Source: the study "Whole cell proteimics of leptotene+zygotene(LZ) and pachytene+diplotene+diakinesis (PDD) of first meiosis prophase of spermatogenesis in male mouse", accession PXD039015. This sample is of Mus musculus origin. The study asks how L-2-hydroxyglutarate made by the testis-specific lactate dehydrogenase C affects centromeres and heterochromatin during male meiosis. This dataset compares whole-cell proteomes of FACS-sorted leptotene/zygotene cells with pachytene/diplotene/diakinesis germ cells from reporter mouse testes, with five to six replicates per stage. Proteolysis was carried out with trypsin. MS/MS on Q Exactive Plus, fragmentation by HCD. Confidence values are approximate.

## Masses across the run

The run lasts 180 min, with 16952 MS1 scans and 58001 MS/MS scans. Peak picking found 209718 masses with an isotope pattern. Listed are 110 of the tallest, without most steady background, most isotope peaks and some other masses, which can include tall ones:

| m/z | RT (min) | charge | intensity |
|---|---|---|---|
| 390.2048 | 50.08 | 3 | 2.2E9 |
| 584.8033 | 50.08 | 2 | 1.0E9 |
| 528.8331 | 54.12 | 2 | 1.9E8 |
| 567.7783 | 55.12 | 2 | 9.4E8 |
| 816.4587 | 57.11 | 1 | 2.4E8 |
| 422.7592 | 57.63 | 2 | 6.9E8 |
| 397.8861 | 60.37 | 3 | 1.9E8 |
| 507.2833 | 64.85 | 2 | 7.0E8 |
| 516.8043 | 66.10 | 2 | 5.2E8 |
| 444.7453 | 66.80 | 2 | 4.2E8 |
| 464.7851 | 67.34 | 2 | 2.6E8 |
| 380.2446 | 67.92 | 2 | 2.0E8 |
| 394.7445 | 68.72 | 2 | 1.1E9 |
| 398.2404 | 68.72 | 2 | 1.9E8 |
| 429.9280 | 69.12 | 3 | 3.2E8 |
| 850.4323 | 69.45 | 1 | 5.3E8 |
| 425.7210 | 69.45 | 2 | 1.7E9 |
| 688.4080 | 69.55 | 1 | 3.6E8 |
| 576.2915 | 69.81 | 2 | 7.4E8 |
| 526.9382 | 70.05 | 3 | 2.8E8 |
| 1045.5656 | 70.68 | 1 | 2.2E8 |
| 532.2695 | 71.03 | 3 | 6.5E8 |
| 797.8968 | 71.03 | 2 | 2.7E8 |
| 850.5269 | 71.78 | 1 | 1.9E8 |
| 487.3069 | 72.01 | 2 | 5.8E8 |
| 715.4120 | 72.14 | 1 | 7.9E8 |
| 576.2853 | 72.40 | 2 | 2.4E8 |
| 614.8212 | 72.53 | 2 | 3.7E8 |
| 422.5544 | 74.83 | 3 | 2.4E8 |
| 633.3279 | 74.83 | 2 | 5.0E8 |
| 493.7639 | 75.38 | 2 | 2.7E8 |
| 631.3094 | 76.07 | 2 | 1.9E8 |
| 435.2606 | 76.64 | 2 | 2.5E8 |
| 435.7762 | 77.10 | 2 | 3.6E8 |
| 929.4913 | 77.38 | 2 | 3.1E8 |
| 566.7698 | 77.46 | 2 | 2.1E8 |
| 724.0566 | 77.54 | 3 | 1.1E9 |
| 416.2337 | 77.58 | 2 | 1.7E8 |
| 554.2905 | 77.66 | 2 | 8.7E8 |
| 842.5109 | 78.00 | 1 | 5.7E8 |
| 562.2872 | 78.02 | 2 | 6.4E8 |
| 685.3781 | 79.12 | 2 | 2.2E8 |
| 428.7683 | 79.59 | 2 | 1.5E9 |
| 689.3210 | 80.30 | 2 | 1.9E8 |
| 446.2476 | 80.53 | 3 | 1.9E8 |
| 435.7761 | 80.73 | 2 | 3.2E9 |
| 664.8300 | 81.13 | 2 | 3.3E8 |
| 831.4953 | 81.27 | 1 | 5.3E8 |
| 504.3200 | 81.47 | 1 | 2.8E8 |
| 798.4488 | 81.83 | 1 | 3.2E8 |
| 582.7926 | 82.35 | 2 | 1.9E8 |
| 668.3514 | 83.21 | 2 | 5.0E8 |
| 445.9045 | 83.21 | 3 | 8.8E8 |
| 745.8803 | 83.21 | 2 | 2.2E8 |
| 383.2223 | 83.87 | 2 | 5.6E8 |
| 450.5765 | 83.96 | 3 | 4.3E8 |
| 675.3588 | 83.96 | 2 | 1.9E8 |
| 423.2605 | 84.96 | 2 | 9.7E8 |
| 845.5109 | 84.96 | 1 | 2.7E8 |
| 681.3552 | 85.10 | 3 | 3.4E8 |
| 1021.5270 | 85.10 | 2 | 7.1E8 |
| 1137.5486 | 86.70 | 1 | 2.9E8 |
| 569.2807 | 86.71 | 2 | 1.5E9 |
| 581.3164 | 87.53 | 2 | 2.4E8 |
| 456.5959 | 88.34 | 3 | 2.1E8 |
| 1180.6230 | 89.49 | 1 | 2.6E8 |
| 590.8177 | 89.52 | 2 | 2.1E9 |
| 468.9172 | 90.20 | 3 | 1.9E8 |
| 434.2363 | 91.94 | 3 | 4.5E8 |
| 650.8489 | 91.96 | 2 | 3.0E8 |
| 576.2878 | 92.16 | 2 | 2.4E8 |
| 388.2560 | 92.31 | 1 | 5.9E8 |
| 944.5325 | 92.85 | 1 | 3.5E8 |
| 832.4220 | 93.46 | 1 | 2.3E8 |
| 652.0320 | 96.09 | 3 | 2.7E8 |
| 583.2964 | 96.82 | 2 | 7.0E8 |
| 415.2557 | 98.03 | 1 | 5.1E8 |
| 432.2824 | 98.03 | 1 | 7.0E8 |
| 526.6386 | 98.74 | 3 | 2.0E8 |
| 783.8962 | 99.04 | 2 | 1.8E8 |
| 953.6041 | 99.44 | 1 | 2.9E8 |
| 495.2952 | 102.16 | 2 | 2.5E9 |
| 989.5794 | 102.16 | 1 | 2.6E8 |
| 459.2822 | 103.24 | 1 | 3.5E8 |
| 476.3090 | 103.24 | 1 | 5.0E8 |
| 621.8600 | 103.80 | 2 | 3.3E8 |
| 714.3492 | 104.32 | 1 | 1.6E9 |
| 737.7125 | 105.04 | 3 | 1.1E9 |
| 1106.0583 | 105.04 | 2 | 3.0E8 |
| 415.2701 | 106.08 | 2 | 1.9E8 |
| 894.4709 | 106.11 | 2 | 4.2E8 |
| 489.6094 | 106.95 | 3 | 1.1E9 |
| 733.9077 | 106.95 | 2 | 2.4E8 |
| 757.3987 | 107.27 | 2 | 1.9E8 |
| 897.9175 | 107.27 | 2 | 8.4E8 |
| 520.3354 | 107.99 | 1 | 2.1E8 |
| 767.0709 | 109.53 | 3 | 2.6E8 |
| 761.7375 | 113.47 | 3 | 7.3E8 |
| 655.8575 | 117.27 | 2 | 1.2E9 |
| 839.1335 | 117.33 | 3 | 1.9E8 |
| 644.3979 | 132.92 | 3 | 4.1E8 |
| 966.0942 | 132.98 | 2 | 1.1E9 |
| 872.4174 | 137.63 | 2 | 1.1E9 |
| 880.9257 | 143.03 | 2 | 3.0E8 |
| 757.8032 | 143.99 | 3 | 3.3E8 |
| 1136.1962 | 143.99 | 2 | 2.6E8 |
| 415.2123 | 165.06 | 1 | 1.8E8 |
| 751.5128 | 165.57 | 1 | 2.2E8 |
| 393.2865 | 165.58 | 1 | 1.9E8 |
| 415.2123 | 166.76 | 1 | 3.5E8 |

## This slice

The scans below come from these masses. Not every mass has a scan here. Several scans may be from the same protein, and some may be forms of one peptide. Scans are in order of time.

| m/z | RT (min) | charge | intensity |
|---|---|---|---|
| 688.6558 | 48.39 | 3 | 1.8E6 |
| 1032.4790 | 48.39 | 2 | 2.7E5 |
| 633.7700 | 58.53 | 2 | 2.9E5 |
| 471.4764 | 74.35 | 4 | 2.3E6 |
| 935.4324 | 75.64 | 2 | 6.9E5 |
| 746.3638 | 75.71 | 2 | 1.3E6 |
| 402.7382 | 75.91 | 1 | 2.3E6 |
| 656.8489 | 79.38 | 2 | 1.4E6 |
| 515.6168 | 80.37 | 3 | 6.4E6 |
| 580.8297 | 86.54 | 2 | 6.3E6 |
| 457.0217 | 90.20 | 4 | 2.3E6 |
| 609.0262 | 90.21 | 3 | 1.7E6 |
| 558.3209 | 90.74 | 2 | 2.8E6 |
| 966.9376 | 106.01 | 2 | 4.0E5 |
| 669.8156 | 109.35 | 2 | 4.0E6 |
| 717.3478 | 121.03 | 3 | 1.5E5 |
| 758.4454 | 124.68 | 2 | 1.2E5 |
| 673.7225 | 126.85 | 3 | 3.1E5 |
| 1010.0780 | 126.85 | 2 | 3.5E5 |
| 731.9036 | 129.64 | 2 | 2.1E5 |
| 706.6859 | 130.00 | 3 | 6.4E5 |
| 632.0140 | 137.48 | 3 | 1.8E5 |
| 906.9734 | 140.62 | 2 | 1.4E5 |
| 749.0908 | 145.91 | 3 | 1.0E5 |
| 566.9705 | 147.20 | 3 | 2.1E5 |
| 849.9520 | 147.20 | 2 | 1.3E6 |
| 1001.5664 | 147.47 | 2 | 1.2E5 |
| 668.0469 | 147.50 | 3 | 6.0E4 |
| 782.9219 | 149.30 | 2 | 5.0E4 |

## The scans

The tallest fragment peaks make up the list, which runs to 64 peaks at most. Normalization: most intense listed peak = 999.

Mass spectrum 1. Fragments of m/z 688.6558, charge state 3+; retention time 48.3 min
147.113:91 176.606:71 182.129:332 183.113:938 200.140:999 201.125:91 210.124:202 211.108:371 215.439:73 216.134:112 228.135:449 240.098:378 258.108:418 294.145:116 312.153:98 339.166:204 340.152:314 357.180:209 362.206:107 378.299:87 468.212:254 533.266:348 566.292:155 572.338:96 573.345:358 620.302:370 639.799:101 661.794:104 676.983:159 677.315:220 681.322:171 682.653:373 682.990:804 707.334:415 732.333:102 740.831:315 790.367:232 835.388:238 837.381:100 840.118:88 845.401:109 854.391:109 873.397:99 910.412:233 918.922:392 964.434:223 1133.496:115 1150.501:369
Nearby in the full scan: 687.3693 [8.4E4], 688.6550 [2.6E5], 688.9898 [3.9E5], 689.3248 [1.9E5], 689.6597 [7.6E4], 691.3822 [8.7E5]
Ranked matches:
#1 QVEQVDSKGEEQSSGNSQK: 99%
Source protein: ATP-dependent DNA helicase Q1 (Recql, Q9Z129)
Peak labels: {"200.140": "a2", "682.990": "prec-NH3³⁺", "228.135": "b2", "258.108": "EQ internal", "707.334": "y7", "918.922": "y17²⁺", "240.098": "EQ-H2O internal", "682.653": "prec-H2O³⁺", "211.108": "b2-NH3", "620.302": "y6", "1150.501": "y11", "533.266": "y5", "740.831": "y14²⁺", "340.152": "b3-NH3", "468.212": "b4-NH3", "835.388": "y8", "910.412": "y17-NH3²⁺", "790.367": "y15²⁺", "964.434": "y9", "357.180": "b3", "339.166": "b3-H2O", "210.124": "b2-H2O", "681.322": "b6-H2O", "566.292": "b5-H2O", "216.134": "SK internal", "845.401": "y16-H2O²⁺", "854.391": "y16²⁺", "362.206": "y3", "639.799": "y12²⁺", "147.113": "y1"}

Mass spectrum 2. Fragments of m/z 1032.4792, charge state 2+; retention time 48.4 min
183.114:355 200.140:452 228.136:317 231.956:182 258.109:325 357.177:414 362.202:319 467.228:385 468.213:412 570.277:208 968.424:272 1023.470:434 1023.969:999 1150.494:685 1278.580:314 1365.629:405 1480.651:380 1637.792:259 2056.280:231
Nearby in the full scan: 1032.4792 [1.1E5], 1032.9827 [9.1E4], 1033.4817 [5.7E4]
The same neutral mass as scan 1, at another charge and at about the same time. Recurring here: that scan's b2, b3, y3 and y11.
Ranked matches:
#1 QVEQVDSKGEEQSSGNSQK: 90%
Source protein: ATP-dependent DNA helicase Q1 (Recql, Q9Z129)
Peak labels: {"1023.969": "prec-NH3²⁺", "1150.494": "y11", "200.140": "a2", "1023.470": "prec-H2O²⁺", "357.177": "b3", "468.213": "b4-NH3", "1365.629": "y13", "467.228": "b4-H2O", "1480.651": "y14", "258.109": "EQ internal", "362.202": "y3", "228.136": "b2", "1278.580": "y12"}

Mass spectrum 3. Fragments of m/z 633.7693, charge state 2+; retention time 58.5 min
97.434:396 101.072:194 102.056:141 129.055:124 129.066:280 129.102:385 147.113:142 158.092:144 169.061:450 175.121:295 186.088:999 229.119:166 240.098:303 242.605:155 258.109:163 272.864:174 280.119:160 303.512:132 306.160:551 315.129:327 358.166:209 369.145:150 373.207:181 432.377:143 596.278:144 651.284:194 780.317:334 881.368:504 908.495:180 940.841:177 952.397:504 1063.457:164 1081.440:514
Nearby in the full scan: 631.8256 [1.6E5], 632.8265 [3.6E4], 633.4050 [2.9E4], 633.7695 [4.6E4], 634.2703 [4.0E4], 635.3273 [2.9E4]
Ranked matches:
#1 GQEATEETDMR: 99%
Source protein: Serine/threonine-protein kinase Nek1 (Nek1, P51954)
Peak labels: {"186.088": "b2", "306.160": "y2", "1081.440": "y9", "952.397": "y8", "881.368": "y7", "169.061": "b2-NH3", "780.317": "y6", "315.129": "b3", "240.098": "QE-H2O internal", "175.121": "y1", "651.284": "y5", "101.072": "imm(Q)", "1063.457": "y9-H2O", "258.109": "QE internal", "369.145": "b4-NH3", "158.092": "a2", "102.056": "imm(E)"}

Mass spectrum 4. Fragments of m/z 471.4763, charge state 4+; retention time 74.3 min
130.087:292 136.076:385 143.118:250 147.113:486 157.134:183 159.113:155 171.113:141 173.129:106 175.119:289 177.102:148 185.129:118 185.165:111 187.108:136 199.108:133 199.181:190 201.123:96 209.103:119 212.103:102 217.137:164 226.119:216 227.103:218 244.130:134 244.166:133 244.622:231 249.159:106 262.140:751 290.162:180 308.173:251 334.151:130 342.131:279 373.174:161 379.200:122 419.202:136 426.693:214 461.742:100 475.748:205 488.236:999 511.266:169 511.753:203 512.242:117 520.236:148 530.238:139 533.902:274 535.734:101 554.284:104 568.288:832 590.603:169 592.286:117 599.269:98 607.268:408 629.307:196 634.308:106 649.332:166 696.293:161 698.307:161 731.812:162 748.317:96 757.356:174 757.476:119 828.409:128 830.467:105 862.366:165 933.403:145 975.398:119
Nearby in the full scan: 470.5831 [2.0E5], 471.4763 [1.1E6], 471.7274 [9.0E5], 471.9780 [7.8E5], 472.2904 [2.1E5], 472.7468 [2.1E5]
Ranked matches:
#1 LGIHAGTYHANMEPEDK: 99%
Source protein: ATP-dependent DNA helicase Q1 (Recql, Q9Z129)
Peak labels: {"488.236": "y4", "568.288": "b11²⁺", "262.140": "y2", "147.113": "y1", "136.076": "imm(Y)", "130.087": "y1-NH3", "342.131": "PED internal", "533.902": "y14³⁺", "308.173": "GIH internal", "143.118": "a2", "244.622": "y4²⁺", "227.103": "EP internal", "475.748": "b9²⁺", "590.603": "y16³⁺", "511.266": "b10²⁺", "862.366": "y7", "731.812": "y13²⁺", "696.293": "y12²⁺", "373.174": "y3-H2O", "933.403": "y8", "171.113": "b2", "244.130": "y2-H2O", "199.108": "EP-CO internal", "209.103": "HA internal", "535.734": "y9²⁺", "599.269": "y5-H2O", "748.317": "y6"}

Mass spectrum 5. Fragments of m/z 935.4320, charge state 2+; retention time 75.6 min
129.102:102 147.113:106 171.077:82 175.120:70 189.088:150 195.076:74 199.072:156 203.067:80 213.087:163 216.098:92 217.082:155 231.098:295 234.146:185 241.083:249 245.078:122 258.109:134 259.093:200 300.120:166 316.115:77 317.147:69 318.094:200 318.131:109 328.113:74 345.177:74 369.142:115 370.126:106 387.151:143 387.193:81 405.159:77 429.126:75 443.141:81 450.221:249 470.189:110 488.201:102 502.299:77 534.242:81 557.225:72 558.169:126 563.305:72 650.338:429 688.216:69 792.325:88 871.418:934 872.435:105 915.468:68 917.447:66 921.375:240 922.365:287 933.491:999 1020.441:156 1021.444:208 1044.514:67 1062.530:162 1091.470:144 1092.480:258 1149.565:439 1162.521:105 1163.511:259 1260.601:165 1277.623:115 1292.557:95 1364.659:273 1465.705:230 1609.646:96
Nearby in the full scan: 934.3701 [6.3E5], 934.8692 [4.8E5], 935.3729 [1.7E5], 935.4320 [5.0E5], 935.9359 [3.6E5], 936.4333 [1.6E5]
Ranked matches:
#1 TSSETSQSEPSVSLSESK: 99%
Source protein: Centrosomal protein 43 (Cep43, Q66JX5)
Peak labels: {"933.491": "y9", "1149.565": "y11", "650.338": "y6", "1364.659": "y13", "450.221": "y4", "1465.705": "y14", "234.146": "y2", "300.120": "SET-H2O internal", "1260.601": "y12-NH3", "1062.530": "y10", "189.088": "b2", "387.151": "b4-H2O", "258.109": "b3-H2O", "1277.623": "y12", "318.131": "SET internal", "147.113": "y1", "488.201": "b5-H2O", "129.102": "y1-H2O", "171.077": "b2-H2O", "405.159": "b4", "345.177": "y3-H2O", "563.305": "y5", "317.147": "TSQ internal", "1044.514": "y10-H2O"}

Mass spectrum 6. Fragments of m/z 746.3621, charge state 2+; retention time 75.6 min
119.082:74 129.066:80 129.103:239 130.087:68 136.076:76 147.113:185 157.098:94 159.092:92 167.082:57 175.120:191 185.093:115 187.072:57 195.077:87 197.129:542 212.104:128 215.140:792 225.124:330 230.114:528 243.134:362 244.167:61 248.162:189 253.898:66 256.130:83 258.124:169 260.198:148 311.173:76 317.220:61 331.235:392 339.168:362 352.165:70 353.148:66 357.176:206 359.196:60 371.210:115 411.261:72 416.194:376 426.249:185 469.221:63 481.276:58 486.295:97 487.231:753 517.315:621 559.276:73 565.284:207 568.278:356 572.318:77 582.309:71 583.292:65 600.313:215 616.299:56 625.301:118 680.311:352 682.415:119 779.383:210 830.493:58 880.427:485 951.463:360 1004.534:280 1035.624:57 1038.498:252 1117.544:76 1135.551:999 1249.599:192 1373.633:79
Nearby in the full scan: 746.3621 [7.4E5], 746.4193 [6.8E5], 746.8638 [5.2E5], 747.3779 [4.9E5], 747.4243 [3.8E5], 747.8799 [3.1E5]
Ranked matches:
#1 EINPSATVDSTETK: 99%
Source protein: Serine/threonine-protein kinase Nek1 (Nek1, P51954)
Peak labels: {"1135.551": "y11", "215.140": "a2", "880.427": "y8", "339.168": "b3-H2O", "243.134": "b2", "951.463": "y9", "568.278": "y11²⁺", "680.311": "y6", "225.124": "b2-H2O", "1038.498": "y10", "129.103": "y1-H2O", "779.383": "y7", "565.284": "y5", "357.176": "b3", "1249.599": "y12", "248.162": "y2", "147.113": "y1", "212.104": "NP internal", "625.301": "y12²⁺", "185.093": "PS internal", "157.098": "PS-CO internal", "256.130": "PSA internal", "1117.544": "y11-H2O", "559.276": "y11-H2O²⁺", "130.087": "y1-NH3", "359.196": "y3-H2O", "167.082": "PS-H2O internal", "616.299": "y12-H2O²⁺"}

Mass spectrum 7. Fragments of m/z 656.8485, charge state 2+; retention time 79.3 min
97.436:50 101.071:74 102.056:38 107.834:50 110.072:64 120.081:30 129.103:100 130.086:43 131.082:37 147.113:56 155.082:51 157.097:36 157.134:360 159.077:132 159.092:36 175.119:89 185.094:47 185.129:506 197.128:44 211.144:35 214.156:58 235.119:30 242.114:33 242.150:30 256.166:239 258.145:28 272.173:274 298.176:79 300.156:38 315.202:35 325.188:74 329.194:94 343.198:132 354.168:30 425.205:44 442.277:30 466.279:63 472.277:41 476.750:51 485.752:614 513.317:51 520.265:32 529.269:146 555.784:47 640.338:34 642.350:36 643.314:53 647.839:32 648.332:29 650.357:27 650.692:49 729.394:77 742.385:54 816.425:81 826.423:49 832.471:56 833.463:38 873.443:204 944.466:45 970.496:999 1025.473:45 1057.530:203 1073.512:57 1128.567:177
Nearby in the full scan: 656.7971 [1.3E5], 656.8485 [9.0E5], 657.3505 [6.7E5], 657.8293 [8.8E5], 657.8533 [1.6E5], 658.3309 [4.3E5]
Ranked matches:
#1 ALASPGSSEALGPR: 99%
Source protein: GATA-type zinc finger protein 1 (Zglp1, Q1WG82)
Peak labels: {"970.496": "y10", "485.752": "y10²⁺", "185.129": "b2", "157.134": "a2", "272.173": "y2", "256.166": "b3", "873.443": "y9", "1057.530": "y11", "1128.567": "y12", "529.269": "y11²⁺", "343.198": "b4", "159.077": "AS internal", "329.194": "y3", "175.119": "y1", "816.425": "y8", "729.394": "y7", "325.188": "b4-H2O", "155.082": "PG internal", "513.317": "y5", "476.750": "y10-H2O²⁺", "185.094": "SP internal", "555.784": "y12-H2O²⁺", "102.056": "imm(E)", "131.082": "AS-CO internal", "157.097": "SP-CO internal", "315.202": "a4", "242.114": "SPG internal", "647.839": "prec-H2O²⁺", "520.265": "y11-H2O²⁺", "442.277": "y4", "648.332": "prec-NH3²⁺"}
Likely interfering peptide: QLEAMVQQDPR, charge 2, m/z 657.83; its peaks: b2 242.150, y5 643.314, y6 742.385, y8 944.466, y9 1073.512

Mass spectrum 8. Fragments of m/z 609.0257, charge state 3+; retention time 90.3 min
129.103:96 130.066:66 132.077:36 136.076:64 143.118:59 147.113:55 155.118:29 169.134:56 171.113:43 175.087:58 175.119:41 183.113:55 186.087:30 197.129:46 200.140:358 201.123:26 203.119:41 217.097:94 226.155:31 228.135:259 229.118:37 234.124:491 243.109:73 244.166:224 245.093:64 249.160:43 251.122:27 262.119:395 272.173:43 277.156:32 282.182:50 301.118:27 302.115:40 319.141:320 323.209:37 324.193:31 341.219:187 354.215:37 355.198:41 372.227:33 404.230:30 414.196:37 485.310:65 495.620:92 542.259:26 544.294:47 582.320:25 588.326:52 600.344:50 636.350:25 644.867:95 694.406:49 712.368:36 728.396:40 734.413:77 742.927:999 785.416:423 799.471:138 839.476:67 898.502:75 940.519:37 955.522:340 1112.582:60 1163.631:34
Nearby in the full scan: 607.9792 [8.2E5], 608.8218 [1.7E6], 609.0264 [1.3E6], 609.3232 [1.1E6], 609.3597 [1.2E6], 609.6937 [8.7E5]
Ranked matches:
#1 NLLPVLAQHVAGPSRPR: 99%
Source protein: Myb-binding protein 1A (Mybbp1a, Q7TPV4)
Peak labels: {"742.927": "y14²⁺", "200.140": "a2", "228.135": "b2", "341.219": "b3", "799.471": "y15²⁺", "644.867": "y12²⁺", "495.620": "y14³⁺", "734.413": "y14-NH3²⁺", "588.326": "y11²⁺", "694.406": "y13²⁺", "544.294": "y10-NH3²⁺", "272.173": "y2", "175.119": "y1", "323.209": "b3-H2O", "324.193": "b3-NH3", "636.350": "y12-NH3²⁺"}
Likely interfering peptide: NFGIGQDIQPK, charge 2, m/z 608.82; its peaks: y1 147.113, y2 244.166, b2 262.119, b3 319.141, y3 372.227, y4 485.310, y6 728.396, y7 785.416, y8 898.502, y9 955.522

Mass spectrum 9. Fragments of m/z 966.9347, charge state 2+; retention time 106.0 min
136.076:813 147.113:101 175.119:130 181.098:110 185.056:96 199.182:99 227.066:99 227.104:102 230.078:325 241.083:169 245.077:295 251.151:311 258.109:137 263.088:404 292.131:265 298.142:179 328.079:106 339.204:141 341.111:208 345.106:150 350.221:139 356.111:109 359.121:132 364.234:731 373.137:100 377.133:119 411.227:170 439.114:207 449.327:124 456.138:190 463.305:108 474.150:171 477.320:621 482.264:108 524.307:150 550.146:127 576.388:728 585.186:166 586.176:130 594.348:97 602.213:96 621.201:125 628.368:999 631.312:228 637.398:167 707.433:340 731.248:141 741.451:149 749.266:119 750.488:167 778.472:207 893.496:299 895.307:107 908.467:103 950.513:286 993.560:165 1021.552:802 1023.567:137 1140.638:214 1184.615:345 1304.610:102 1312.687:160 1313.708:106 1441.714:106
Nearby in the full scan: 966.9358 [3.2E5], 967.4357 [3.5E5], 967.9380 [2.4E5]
Ranked matches:
#1 ILHLVMADGAYQEDNDE: 90%
Source protein: Serine/threonine-protein kinase Nek1 (Nek1, P51954)
Peak labels: {"136.076": "imm(Y)", "1021.552": "b10", "364.234": "b3", "576.388": "b5", "477.320": "b4", "263.088": "y2", "1184.615": "b11", "707.433": "b6", "230.078": "DN internal", "251.151": "LH internal", "893.496": "b8", "245.077": "y2-H2O", "950.513": "b9", "292.131": "YQ internal", "778.472": "b7", "474.150": "y4-H2O", "993.560": "a10", "1312.687": "b12", "345.106": "DND internal", "731.248": "y6-H2O", "350.221": "HLV internal", "258.109": "QE internal", "359.121": "y3-H2O", "621.201": "y5", "449.327": "a4", "749.266": "y6", "377.133": "y3", "463.305": "LHLV internal", "895.307": "y7-NH3", "1441.714": "b13", "373.137": "QED internal", "199.182": "a2"}

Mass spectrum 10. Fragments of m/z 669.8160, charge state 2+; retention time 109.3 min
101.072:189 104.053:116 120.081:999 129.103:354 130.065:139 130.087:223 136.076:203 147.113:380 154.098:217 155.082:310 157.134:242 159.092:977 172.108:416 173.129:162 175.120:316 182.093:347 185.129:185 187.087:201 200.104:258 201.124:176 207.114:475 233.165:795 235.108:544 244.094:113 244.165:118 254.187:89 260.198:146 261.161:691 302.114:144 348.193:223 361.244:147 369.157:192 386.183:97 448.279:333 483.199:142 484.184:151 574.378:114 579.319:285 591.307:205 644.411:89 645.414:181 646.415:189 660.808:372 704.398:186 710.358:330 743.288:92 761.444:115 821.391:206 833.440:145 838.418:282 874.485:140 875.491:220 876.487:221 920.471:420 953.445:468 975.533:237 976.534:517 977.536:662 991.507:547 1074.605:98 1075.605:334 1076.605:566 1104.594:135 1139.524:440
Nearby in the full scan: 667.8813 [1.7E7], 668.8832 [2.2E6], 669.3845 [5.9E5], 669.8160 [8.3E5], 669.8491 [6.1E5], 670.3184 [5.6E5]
Ranked matches:
#1 QAWDQMMSTLK: 99%
Source protein: Myb-binding protein 1A (Mybbp1a, Q7TPV4)
Peak labels: {"159.092": "imm(W)", "953.445": "y8", "1139.524": "y9", "172.108": "a2", "147.113": "y1", "660.808": "prec-H2O²⁺", "129.103": "y1-H2O", "182.093": "b2-H2O", "448.279": "y4", "710.358": "y6", "579.319": "y5", "838.418": "y7", "200.104": "b2", "130.087": "y1-NH3", "821.391": "y7-NH3", "369.157": "b3-NH3", "101.072": "a1", "484.184": "b4-NH3", "361.244": "y3", "260.198": "y2", "483.199": "b4-H2O", "104.053": "imm(M)", "386.183": "b3", "743.288": "b6-NH3"}

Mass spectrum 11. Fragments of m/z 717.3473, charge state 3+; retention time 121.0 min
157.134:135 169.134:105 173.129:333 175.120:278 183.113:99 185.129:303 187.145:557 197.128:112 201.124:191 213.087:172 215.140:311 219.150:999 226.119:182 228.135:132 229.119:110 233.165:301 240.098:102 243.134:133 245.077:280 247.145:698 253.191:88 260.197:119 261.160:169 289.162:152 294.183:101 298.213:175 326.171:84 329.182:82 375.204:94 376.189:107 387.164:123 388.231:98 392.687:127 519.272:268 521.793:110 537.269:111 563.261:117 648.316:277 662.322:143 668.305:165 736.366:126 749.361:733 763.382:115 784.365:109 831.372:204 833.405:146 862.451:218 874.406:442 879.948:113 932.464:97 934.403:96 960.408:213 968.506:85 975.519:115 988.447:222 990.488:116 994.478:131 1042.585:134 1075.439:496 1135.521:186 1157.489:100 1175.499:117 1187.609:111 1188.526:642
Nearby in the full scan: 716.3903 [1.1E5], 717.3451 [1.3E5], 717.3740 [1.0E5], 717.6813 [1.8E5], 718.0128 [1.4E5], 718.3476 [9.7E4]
Ranked matches:
#1 EDFPQKW[+31.9898]PDLLTEMVNR: 85%
Source protein: Exportin-2 (Cse1l, Q9ERK4)
Peak labels: {"749.361": "y6", "245.077": "b2", "175.120": "y1", "648.316": "y5", "519.272": "y4", "862.451": "y7", "289.162": "y2", "1175.499": "b9", "879.948": "y14²⁺", "1187.609": "y10", "537.269": "y9-NH3²⁺", "784.365": "PQKW[+31.9898]PD internal", "1157.489": "b9-H2O", "388.231": "y3", "326.171": "PDL internal"}

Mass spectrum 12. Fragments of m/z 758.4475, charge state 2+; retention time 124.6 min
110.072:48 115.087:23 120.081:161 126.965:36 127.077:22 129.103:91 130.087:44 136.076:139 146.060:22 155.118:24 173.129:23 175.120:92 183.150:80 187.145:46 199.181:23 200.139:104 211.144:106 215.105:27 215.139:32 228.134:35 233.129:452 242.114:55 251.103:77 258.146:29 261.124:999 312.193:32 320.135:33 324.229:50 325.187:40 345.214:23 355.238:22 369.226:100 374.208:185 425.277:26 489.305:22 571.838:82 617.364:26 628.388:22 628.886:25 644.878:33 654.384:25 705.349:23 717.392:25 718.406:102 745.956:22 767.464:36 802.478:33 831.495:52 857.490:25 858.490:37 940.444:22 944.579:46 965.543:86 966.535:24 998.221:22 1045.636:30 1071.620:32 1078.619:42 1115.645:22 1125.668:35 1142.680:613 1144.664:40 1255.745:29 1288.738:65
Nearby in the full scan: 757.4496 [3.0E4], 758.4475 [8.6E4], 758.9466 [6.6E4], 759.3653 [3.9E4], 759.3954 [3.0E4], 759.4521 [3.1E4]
Ranked matches:
#1 PYIPTLITQLTQK: 99%
Source protein: Exportin-2 (Cse1l, Q9ERK4)
Peak labels: {"261.124": "b2", "1142.680": "y10", "233.129": "a2", "374.208": "b3", "136.076": "imm(Y)", "211.144": "IP internal", "718.406": "y6", "129.103": "y1-H2O", "571.838": "y10²⁺", "183.150": "IP-CO internal", "831.495": "y7", "944.579": "y8", "187.145": "TL-CO internal", "130.087": "y1-NH3", "1125.668": "y10-NH3", "312.193": "IPT internal", "215.139": "TL internal", "1045.636": "y9", "258.146": "y2-NH3", "425.277": "IPTL internal", "617.364": "y5", "628.886": "y11²⁺ M+1", "654.384": "PTLITQ internal", "628.388": "y11²⁺", "489.305": "y4"}

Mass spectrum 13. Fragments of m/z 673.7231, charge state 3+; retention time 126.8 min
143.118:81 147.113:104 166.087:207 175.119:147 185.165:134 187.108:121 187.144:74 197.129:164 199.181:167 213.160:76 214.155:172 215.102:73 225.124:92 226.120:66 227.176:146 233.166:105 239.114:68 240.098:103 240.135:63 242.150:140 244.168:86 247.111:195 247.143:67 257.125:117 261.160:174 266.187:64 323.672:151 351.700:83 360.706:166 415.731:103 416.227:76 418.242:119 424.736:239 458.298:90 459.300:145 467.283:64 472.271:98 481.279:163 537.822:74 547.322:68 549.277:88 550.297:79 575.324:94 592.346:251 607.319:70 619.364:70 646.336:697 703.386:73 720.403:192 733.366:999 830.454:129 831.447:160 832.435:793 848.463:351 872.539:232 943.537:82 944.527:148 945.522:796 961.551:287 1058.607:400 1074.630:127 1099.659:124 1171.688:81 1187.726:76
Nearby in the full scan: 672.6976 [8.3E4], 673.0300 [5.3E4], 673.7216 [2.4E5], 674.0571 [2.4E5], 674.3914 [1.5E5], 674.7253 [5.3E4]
Ranked matches:
#1 QLGPPVQQIILVSPMGVSR: 99%
Source protein: General vesicular transport factor p115 (Uso1, Q9Z1Z0)
Peak labels: {"733.366": "y7", "945.522": "y9", "832.435": "y8", "646.336": "y6", "1058.607": "y10", "848.463": "b8", "961.551": "b9", "592.346": "b6", "720.403": "b7", "214.155": "a2", "199.181": "II-CO internal", "197.129": "PV internal", "831.447": "b8-NH3", "323.672": "y6²⁺", "944.527": "b9-NH3", "175.119": "y1", "227.176": "II internal", "242.150": "b2", "185.165": "LV-CO internal", "830.454": "b8-H2O", "1074.630": "b10", "187.108": "VS internal", "418.242": "y4", "257.125": "QQ internal", "575.324": "b6-NH3", "225.124": "b2-NH3", "549.277": "y5", "943.537": "b9-H2O", "1171.688": "y11", "550.297": "PPVQQ internal", "1187.726": "b11", "213.160": "LV internal", "703.386": "b7-NH3"}

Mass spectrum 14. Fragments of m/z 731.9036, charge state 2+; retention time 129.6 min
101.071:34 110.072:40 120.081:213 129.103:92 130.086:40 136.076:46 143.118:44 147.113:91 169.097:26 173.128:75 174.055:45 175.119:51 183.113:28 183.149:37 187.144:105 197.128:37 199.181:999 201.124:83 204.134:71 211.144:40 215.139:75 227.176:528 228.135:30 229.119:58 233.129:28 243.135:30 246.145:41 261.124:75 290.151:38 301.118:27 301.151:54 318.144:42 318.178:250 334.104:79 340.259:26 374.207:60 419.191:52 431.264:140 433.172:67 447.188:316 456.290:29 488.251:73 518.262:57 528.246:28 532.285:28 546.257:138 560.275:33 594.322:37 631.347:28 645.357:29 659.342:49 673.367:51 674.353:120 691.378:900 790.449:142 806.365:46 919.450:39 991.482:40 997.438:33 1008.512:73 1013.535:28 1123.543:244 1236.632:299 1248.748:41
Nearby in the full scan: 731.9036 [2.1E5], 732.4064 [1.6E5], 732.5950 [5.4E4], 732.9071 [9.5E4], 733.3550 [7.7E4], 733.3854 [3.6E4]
Ranked matches:
#1 LILDW[+31.9898]VPYINGK: 90%
Source protein: Cytochrome b-c1 complex subunit 10 (Uqcr11, Q9CPX8)
Peak labels: {"199.181": "a2", "691.378": "y6", "227.176": "b2", "447.188": "LDW[+31.9898] internal", "1236.632": "y10", "318.178": "y3", "1123.543": "y9", "790.449": "y7", "431.264": "y4", "546.257": "LDW[+31.9898]V internal", "674.353": "y6-NH3", "129.103": "y1-H2O", "147.113": "y1", "201.124": "LD-CO internal", "334.104": "DW[+31.9898] internal", "261.124": "PY internal", "488.251": "PYIN internal", "1008.512": "y8", "204.134": "y2", "433.172": "DW[+31.9898]V internal", "374.207": "PYI internal", "229.119": "LD internal", "301.151": "y3-NH3", "673.367": "b5", "136.076": "imm(Y)", "318.144": "W[+31.9898]V internal", "991.482": "y8-NH3", "130.086": "y1-NH3", "290.151": "W[+31.9898]V-CO internal", "197.128": "VP internal", "594.322": "y5", "560.275": "ILDW[+31.9898] internal", "228.135": "IN internal", "645.357": "a5", "233.129": "PY-CO internal", "340.259": "b3"}

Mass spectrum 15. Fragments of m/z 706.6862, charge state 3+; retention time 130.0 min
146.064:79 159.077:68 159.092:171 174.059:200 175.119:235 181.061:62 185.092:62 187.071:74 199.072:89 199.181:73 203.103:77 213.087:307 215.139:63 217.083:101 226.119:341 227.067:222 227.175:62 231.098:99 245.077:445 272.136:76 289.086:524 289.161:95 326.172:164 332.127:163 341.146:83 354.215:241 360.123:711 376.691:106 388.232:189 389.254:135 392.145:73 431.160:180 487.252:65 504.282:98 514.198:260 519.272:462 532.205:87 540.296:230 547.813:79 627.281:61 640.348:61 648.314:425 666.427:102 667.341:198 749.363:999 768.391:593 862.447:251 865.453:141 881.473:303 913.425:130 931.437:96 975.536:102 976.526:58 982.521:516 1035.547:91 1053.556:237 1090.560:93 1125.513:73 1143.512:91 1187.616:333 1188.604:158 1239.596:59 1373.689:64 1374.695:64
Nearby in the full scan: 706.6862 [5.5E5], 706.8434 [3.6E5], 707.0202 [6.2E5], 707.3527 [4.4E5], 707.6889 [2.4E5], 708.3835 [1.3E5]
Against scan 11, this peptide measures about 31.98 Da lighter. Shared peaks include that scan's y1, y2, y3, y4, y5, y6, y7 and y10. Moved by the same mass: scan 11's b9 to 1143.512.
Ranked matches:
#1 EDFPQKWPDLLTEMVNR: 99%
Source protein: Exportin-2 (Cse1l, Q9ERK4)
Peak labels: {"749.363": "y6", "519.272": "y4", "245.077": "b2", "648.314": "y5", "1187.616": "y10", "862.447": "y7", "354.215": "PQK internal", "175.119": "y1", "540.296": "PQKW internal", "227.067": "b2-H2O", "388.232": "y3", "159.092": "imm(W)", "326.172": "PDL internal", "913.425": "b7-H2O", "975.536": "y8", "217.083": "a2", "931.437": "b7", "289.161": "y2", "1090.560": "y9", "1143.512": "b9", "272.136": "y2-NH3", "392.145": "b3", "1374.695": "y11 M+1", "1373.689": "y11"}

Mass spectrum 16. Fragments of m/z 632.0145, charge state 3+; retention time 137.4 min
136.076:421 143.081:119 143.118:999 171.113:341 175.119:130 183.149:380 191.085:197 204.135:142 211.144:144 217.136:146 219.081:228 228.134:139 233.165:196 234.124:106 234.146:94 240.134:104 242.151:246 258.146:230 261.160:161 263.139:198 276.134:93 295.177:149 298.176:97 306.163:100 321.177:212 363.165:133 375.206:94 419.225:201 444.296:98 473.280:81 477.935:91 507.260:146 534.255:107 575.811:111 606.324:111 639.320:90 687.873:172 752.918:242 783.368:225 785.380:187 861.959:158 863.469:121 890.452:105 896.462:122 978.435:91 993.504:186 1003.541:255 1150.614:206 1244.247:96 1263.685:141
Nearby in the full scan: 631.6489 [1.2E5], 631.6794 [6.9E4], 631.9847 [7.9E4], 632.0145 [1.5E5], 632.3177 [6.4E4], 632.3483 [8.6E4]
Ranked matches: unidentified

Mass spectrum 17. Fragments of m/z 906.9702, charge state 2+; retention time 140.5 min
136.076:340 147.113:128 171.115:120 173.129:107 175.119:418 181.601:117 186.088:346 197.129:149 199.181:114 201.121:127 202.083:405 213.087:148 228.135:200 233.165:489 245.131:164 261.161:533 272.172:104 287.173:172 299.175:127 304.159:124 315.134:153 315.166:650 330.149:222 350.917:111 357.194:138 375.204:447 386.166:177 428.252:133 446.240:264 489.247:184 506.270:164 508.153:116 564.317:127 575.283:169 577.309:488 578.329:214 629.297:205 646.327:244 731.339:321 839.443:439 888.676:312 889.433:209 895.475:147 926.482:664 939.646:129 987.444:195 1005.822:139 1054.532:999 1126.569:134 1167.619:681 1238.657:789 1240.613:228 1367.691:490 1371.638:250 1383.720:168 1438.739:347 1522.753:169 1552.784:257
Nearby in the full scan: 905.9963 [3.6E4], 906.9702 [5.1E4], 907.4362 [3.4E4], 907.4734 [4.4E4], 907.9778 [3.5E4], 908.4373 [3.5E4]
Ranked matches:
#1 FLNAEALQSYVAW[+31.9898]LR: 90%
Source protein: Myb-binding protein 1A (Mybbp1a, Q7TPV4)
Peak labels: {"1054.532": "y8", "1238.657": "y10", "1167.619": "y9", "926.482": "y7", "261.161": "b2", "1367.691": "y11", "233.165": "a2", "577.309": "y4", "375.204": "b3", "839.443": "y6", "175.119": "y1", "1438.739": "y12", "186.088": "NA internal", "136.076": "imm(Y)", "446.240": "b4", "1552.784": "y13", "646.327": "b6", "629.297": "b6-NH3", "228.135": "LN internal", "489.247": "y3-NH3", "386.166": "NAEA internal", "575.283": "b5", "506.270": "y3", "357.194": "b3-H2O", "299.175": "LNA internal", "171.115": "VA internal"}

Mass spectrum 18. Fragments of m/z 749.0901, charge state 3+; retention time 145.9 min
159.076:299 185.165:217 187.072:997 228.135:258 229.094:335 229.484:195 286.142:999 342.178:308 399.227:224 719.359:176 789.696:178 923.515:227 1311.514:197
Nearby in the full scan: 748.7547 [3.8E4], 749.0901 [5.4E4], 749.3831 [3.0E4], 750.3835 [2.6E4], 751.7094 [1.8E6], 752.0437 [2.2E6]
Ranked matches:
#1 DAVLLNNIVQNFGMLDLVKK isolated at M+1: 60%
Source protein: Glucocorticoid modulatory element-binding protein 2 (Gmeb2, P58929), if the peptide is right
Peak labels: {"286.142": "b3", "187.072": "b2", "229.094": "NN internal", "342.178": "LNN internal", "159.076": "a2", "228.135": "LN internal", "923.515": "y16²⁺", "399.227": "b4"}

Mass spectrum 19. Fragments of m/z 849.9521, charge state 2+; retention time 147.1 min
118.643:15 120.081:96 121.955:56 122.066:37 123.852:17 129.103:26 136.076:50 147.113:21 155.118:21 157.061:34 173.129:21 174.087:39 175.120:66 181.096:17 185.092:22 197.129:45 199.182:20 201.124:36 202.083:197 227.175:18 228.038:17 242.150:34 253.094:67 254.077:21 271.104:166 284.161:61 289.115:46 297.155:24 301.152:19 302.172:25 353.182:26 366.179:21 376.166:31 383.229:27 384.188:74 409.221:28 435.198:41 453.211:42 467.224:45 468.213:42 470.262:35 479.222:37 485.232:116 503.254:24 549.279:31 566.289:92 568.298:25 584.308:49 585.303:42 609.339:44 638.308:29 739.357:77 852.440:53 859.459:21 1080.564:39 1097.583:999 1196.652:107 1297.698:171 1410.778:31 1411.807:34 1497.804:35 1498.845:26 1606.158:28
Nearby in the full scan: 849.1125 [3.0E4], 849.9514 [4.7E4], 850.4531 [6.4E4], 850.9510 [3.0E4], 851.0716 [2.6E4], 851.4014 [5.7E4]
Ranked matches:
#1 NSSLTVPMFLSLFSR: 99%
Source protein: Myb-binding protein 1A (Mybbp1a, Q7TPV4)
Peak labels: {"1097.583": "y9", "202.083": "b2", "1297.698": "y11", "271.104": "b3-H2O", "485.232": "b5-H2O", "1196.652": "y10", "120.081": "imm(F)", "384.188": "b4-H2O", "175.120": "y1", "284.161": "SLT-H2O internal", "584.308": "b6-H2O", "289.115": "b3", "197.129": "VP internal", "609.339": "y5", "1080.564": "y9-NH3", "174.087": "a2", "201.124": "SL internal", "1497.804": "y13", "1410.778": "y12", "409.221": "y3", "302.172": "SLT internal", "503.254": "b5", "173.129": "SL-CO internal"}

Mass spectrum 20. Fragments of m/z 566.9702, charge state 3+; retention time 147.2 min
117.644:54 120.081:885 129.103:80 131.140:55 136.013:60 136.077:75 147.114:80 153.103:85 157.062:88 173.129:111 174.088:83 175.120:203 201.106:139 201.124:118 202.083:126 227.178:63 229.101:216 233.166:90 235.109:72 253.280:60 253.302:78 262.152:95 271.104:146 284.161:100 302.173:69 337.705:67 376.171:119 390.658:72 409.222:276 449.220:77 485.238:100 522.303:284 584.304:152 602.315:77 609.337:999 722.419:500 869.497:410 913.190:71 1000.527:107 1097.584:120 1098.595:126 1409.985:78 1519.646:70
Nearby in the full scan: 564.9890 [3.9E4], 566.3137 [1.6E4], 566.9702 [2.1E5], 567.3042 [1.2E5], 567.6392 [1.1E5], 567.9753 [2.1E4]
The same neutral mass as scan 19, in a different charge state and at about the same time. The peaks in common include that scan's b2, y1, y3, y5 and y9.
Ranked matches:
#1 NSSLTVPMFLSLFSR: 99%
Source protein: Myb-binding protein 1A (Mybbp1a, Q7TPV4)
Peak labels: {"609.337": "y5", "120.081": "imm(F)", "722.419": "y6", "869.497": "y7", "522.303": "y4", "409.222": "y3", "229.101": "PM internal", "175.120": "y1", "584.304": "b6-H2O", "271.104": "b3-H2O", "201.106": "PM-CO internal", "1098.595": "y9 M+1", "202.083": "b2", "1097.584": "y9", "376.171": "PMF internal", "201.124": "SL internal", "173.129": "SL-CO internal", "1000.527": "y8", "284.161": "SLT-H2O internal", "485.238": "b5-H2O", "262.152": "y2", "174.088": "a2", "602.315": "b6", "235.109": "FS internal", "302.173": "SLT internal"}

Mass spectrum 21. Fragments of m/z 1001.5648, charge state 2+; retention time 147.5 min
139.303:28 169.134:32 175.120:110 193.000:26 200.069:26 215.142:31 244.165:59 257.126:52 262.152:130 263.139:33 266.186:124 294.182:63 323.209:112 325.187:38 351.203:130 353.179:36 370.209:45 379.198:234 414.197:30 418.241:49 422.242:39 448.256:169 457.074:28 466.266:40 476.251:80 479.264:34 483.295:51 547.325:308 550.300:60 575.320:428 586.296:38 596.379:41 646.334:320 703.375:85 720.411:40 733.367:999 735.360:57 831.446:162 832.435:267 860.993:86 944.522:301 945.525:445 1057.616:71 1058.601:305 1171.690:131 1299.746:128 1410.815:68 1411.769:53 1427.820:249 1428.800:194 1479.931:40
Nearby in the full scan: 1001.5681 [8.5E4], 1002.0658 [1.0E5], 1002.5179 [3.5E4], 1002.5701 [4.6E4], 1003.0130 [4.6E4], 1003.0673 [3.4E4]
Relative to scan 13, the neutral mass is about 17.03 Da lighter. The peaks in common include scan 13's y1, y4, y6, y7, y8, y9, y10 and y11. Moved by the same mass: that scan's b6 to 575.320, b7 to 703.375, b9 to 944.522, b10 to 1057.616.
Ranked matches:
#1 [-17.0265]-QLGPPVQQIILVSPMGVSR: 99%
Source protein: General vesicular transport factor p115 (Uso1, Q9Z1Z0)
Peak labels: {"733.367": "y7", "945.525": "y9", "575.320": "b6", "646.334": "y6", "547.325": "a6", "1058.601": "y10", "944.522": "b9", "832.435": "y8", "1427.820": "y13", "379.198": "b4", "448.256": "a5", "1171.690": "y11", "351.203": "a4", "262.152": "y2", "1299.746": "y12", "175.120": "y1", "860.993": "y16²⁺", "703.375": "b7", "476.251": "b5", "1057.616": "b10", "294.182": "PPV internal", "550.300": "PPVQQ internal", "257.126": "QQ internal", "483.295": "QQII internal", "418.241": "y4", "370.209": "QQI internal", "422.242": "PPVQ internal", "325.187": "PVQ internal"}

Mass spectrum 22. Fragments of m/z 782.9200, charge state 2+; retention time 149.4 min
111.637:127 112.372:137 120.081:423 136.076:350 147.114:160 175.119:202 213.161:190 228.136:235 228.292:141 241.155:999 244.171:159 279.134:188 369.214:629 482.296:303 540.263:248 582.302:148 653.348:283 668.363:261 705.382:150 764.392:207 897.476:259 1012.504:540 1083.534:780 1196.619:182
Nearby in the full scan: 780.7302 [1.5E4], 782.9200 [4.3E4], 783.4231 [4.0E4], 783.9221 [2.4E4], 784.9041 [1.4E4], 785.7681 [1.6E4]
Ranked matches:
#1 [+27.9949]-LVQLADMLLNHNR: 85%
Source protein: Myb-binding protein 1A (Mybbp1a, Q7TPV4)
Peak labels: {"241.155": "b2", "1083.534": "y9", "369.214": "b3", "1012.504": "y8", "482.296": "b4", "653.348": "y5", "668.363": "b6", "897.476": "y7", "540.263": "y4", "228.136": "VQ internal", "175.119": "y1", "213.161": "a2", "1196.619": "y10"}

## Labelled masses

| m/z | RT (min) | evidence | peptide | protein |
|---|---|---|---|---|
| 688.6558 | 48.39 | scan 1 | QVEQVDSKGEEQSSGNSQK | Recql |
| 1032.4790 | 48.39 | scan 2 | QVEQVDSKGEEQSSGNSQK | Recql |
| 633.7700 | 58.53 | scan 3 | GQEATEETDMR | Nek1 |
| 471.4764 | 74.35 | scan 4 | LGIHAGTYHANMEPEDK | Recql |
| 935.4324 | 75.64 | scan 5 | TSSETSQSEPSVSLSESK | Cep43 |
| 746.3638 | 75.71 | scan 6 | EINPSATVDSTETK | Nek1 |
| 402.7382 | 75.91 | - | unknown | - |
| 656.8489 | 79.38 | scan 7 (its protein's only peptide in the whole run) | ALASPGSSEALGPR | Zglp1 (rests on one peptide) |
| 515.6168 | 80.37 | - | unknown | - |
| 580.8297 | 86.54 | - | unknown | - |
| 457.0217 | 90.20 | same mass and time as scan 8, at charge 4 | NLLPVLAQHVAGPSRPR | Mybbp1a |
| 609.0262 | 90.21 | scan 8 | NLLPVLAQHVAGPSRPR | Mybbp1a |
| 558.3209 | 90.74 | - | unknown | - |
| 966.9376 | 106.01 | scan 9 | ILHLVMADGAYQEDNDE | Nek1 |
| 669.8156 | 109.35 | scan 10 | QAWDQMMSTLK | Mybbp1a |
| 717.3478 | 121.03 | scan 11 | EDFPQKW[+31.9898]PDLLTEMVNR | Cse1l |
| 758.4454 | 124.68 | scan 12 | PYIPTLITQLTQK | Cse1l |
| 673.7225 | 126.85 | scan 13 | QLGPPVQQIILVSPMGVSR | Uso1 |
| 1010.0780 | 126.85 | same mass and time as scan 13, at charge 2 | QLGPPVQQIILVSPMGVSR | Uso1 |
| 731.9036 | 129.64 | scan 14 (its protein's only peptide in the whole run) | LILDW[+31.9898]VPYINGK | Uqcr11 (rests on one peptide) |
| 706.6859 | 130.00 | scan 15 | EDFPQKWPDLLTEMVNR | Cse1l |
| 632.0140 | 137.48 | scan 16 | unknown | - |
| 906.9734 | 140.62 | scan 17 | FLNAEALQSYVAW[+31.9898]LR | Mybbp1a |
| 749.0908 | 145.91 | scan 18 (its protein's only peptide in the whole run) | DAVLLNNIVQNFGMLDLVKK isolated at M+1 (uncertain) | Gmeb2, if the peptide is right (rests on one peptide) |
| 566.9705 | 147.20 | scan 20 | NSSLTVPMFLSLFSR | Mybbp1a |
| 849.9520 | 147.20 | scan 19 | NSSLTVPMFLSLFSR | Mybbp1a |
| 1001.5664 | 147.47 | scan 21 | [-17.0265]-QLGPPVQQIILVSPMGVSR | Uso1 |
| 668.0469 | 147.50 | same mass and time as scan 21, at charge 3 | [-17.0265]-QLGPPVQQIILVSPMGVSR | Uso1 |
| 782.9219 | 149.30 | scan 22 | [+27.9949]-LVQLADMLLNHNR | Mybbp1a |

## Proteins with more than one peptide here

- Scans 1, 2 and 4: 2 peptides of ATP-dependent DNA helicase Q1 (Recql, Q9Z129). These scans cover residues 337-353 and 607-625 of its 648 residues.
- Scans 3, 6 and 9: 3 peptides of Serine/threonine-protein kinase Nek1 (Nek1, P51954). These scans cover residues 546-556, 811-824 and 1187-1203 of its 1203 residues.
- Scans 8, 10, 17, 19, 20 and 22: 5 peptides of Myb-binding protein 1A (Mybbp1a, Q7TPV4). These scans cover residues 395-409, 543-555, 569-579, 985-999 and 1006-1022 of its 1344 residues.
- Scans 11, 12 and 15: 2 peptides of Exportin-2 (Cse1l, Q9ERK4). These scans cover residues 121-137 and 589-601 of its 971 residues.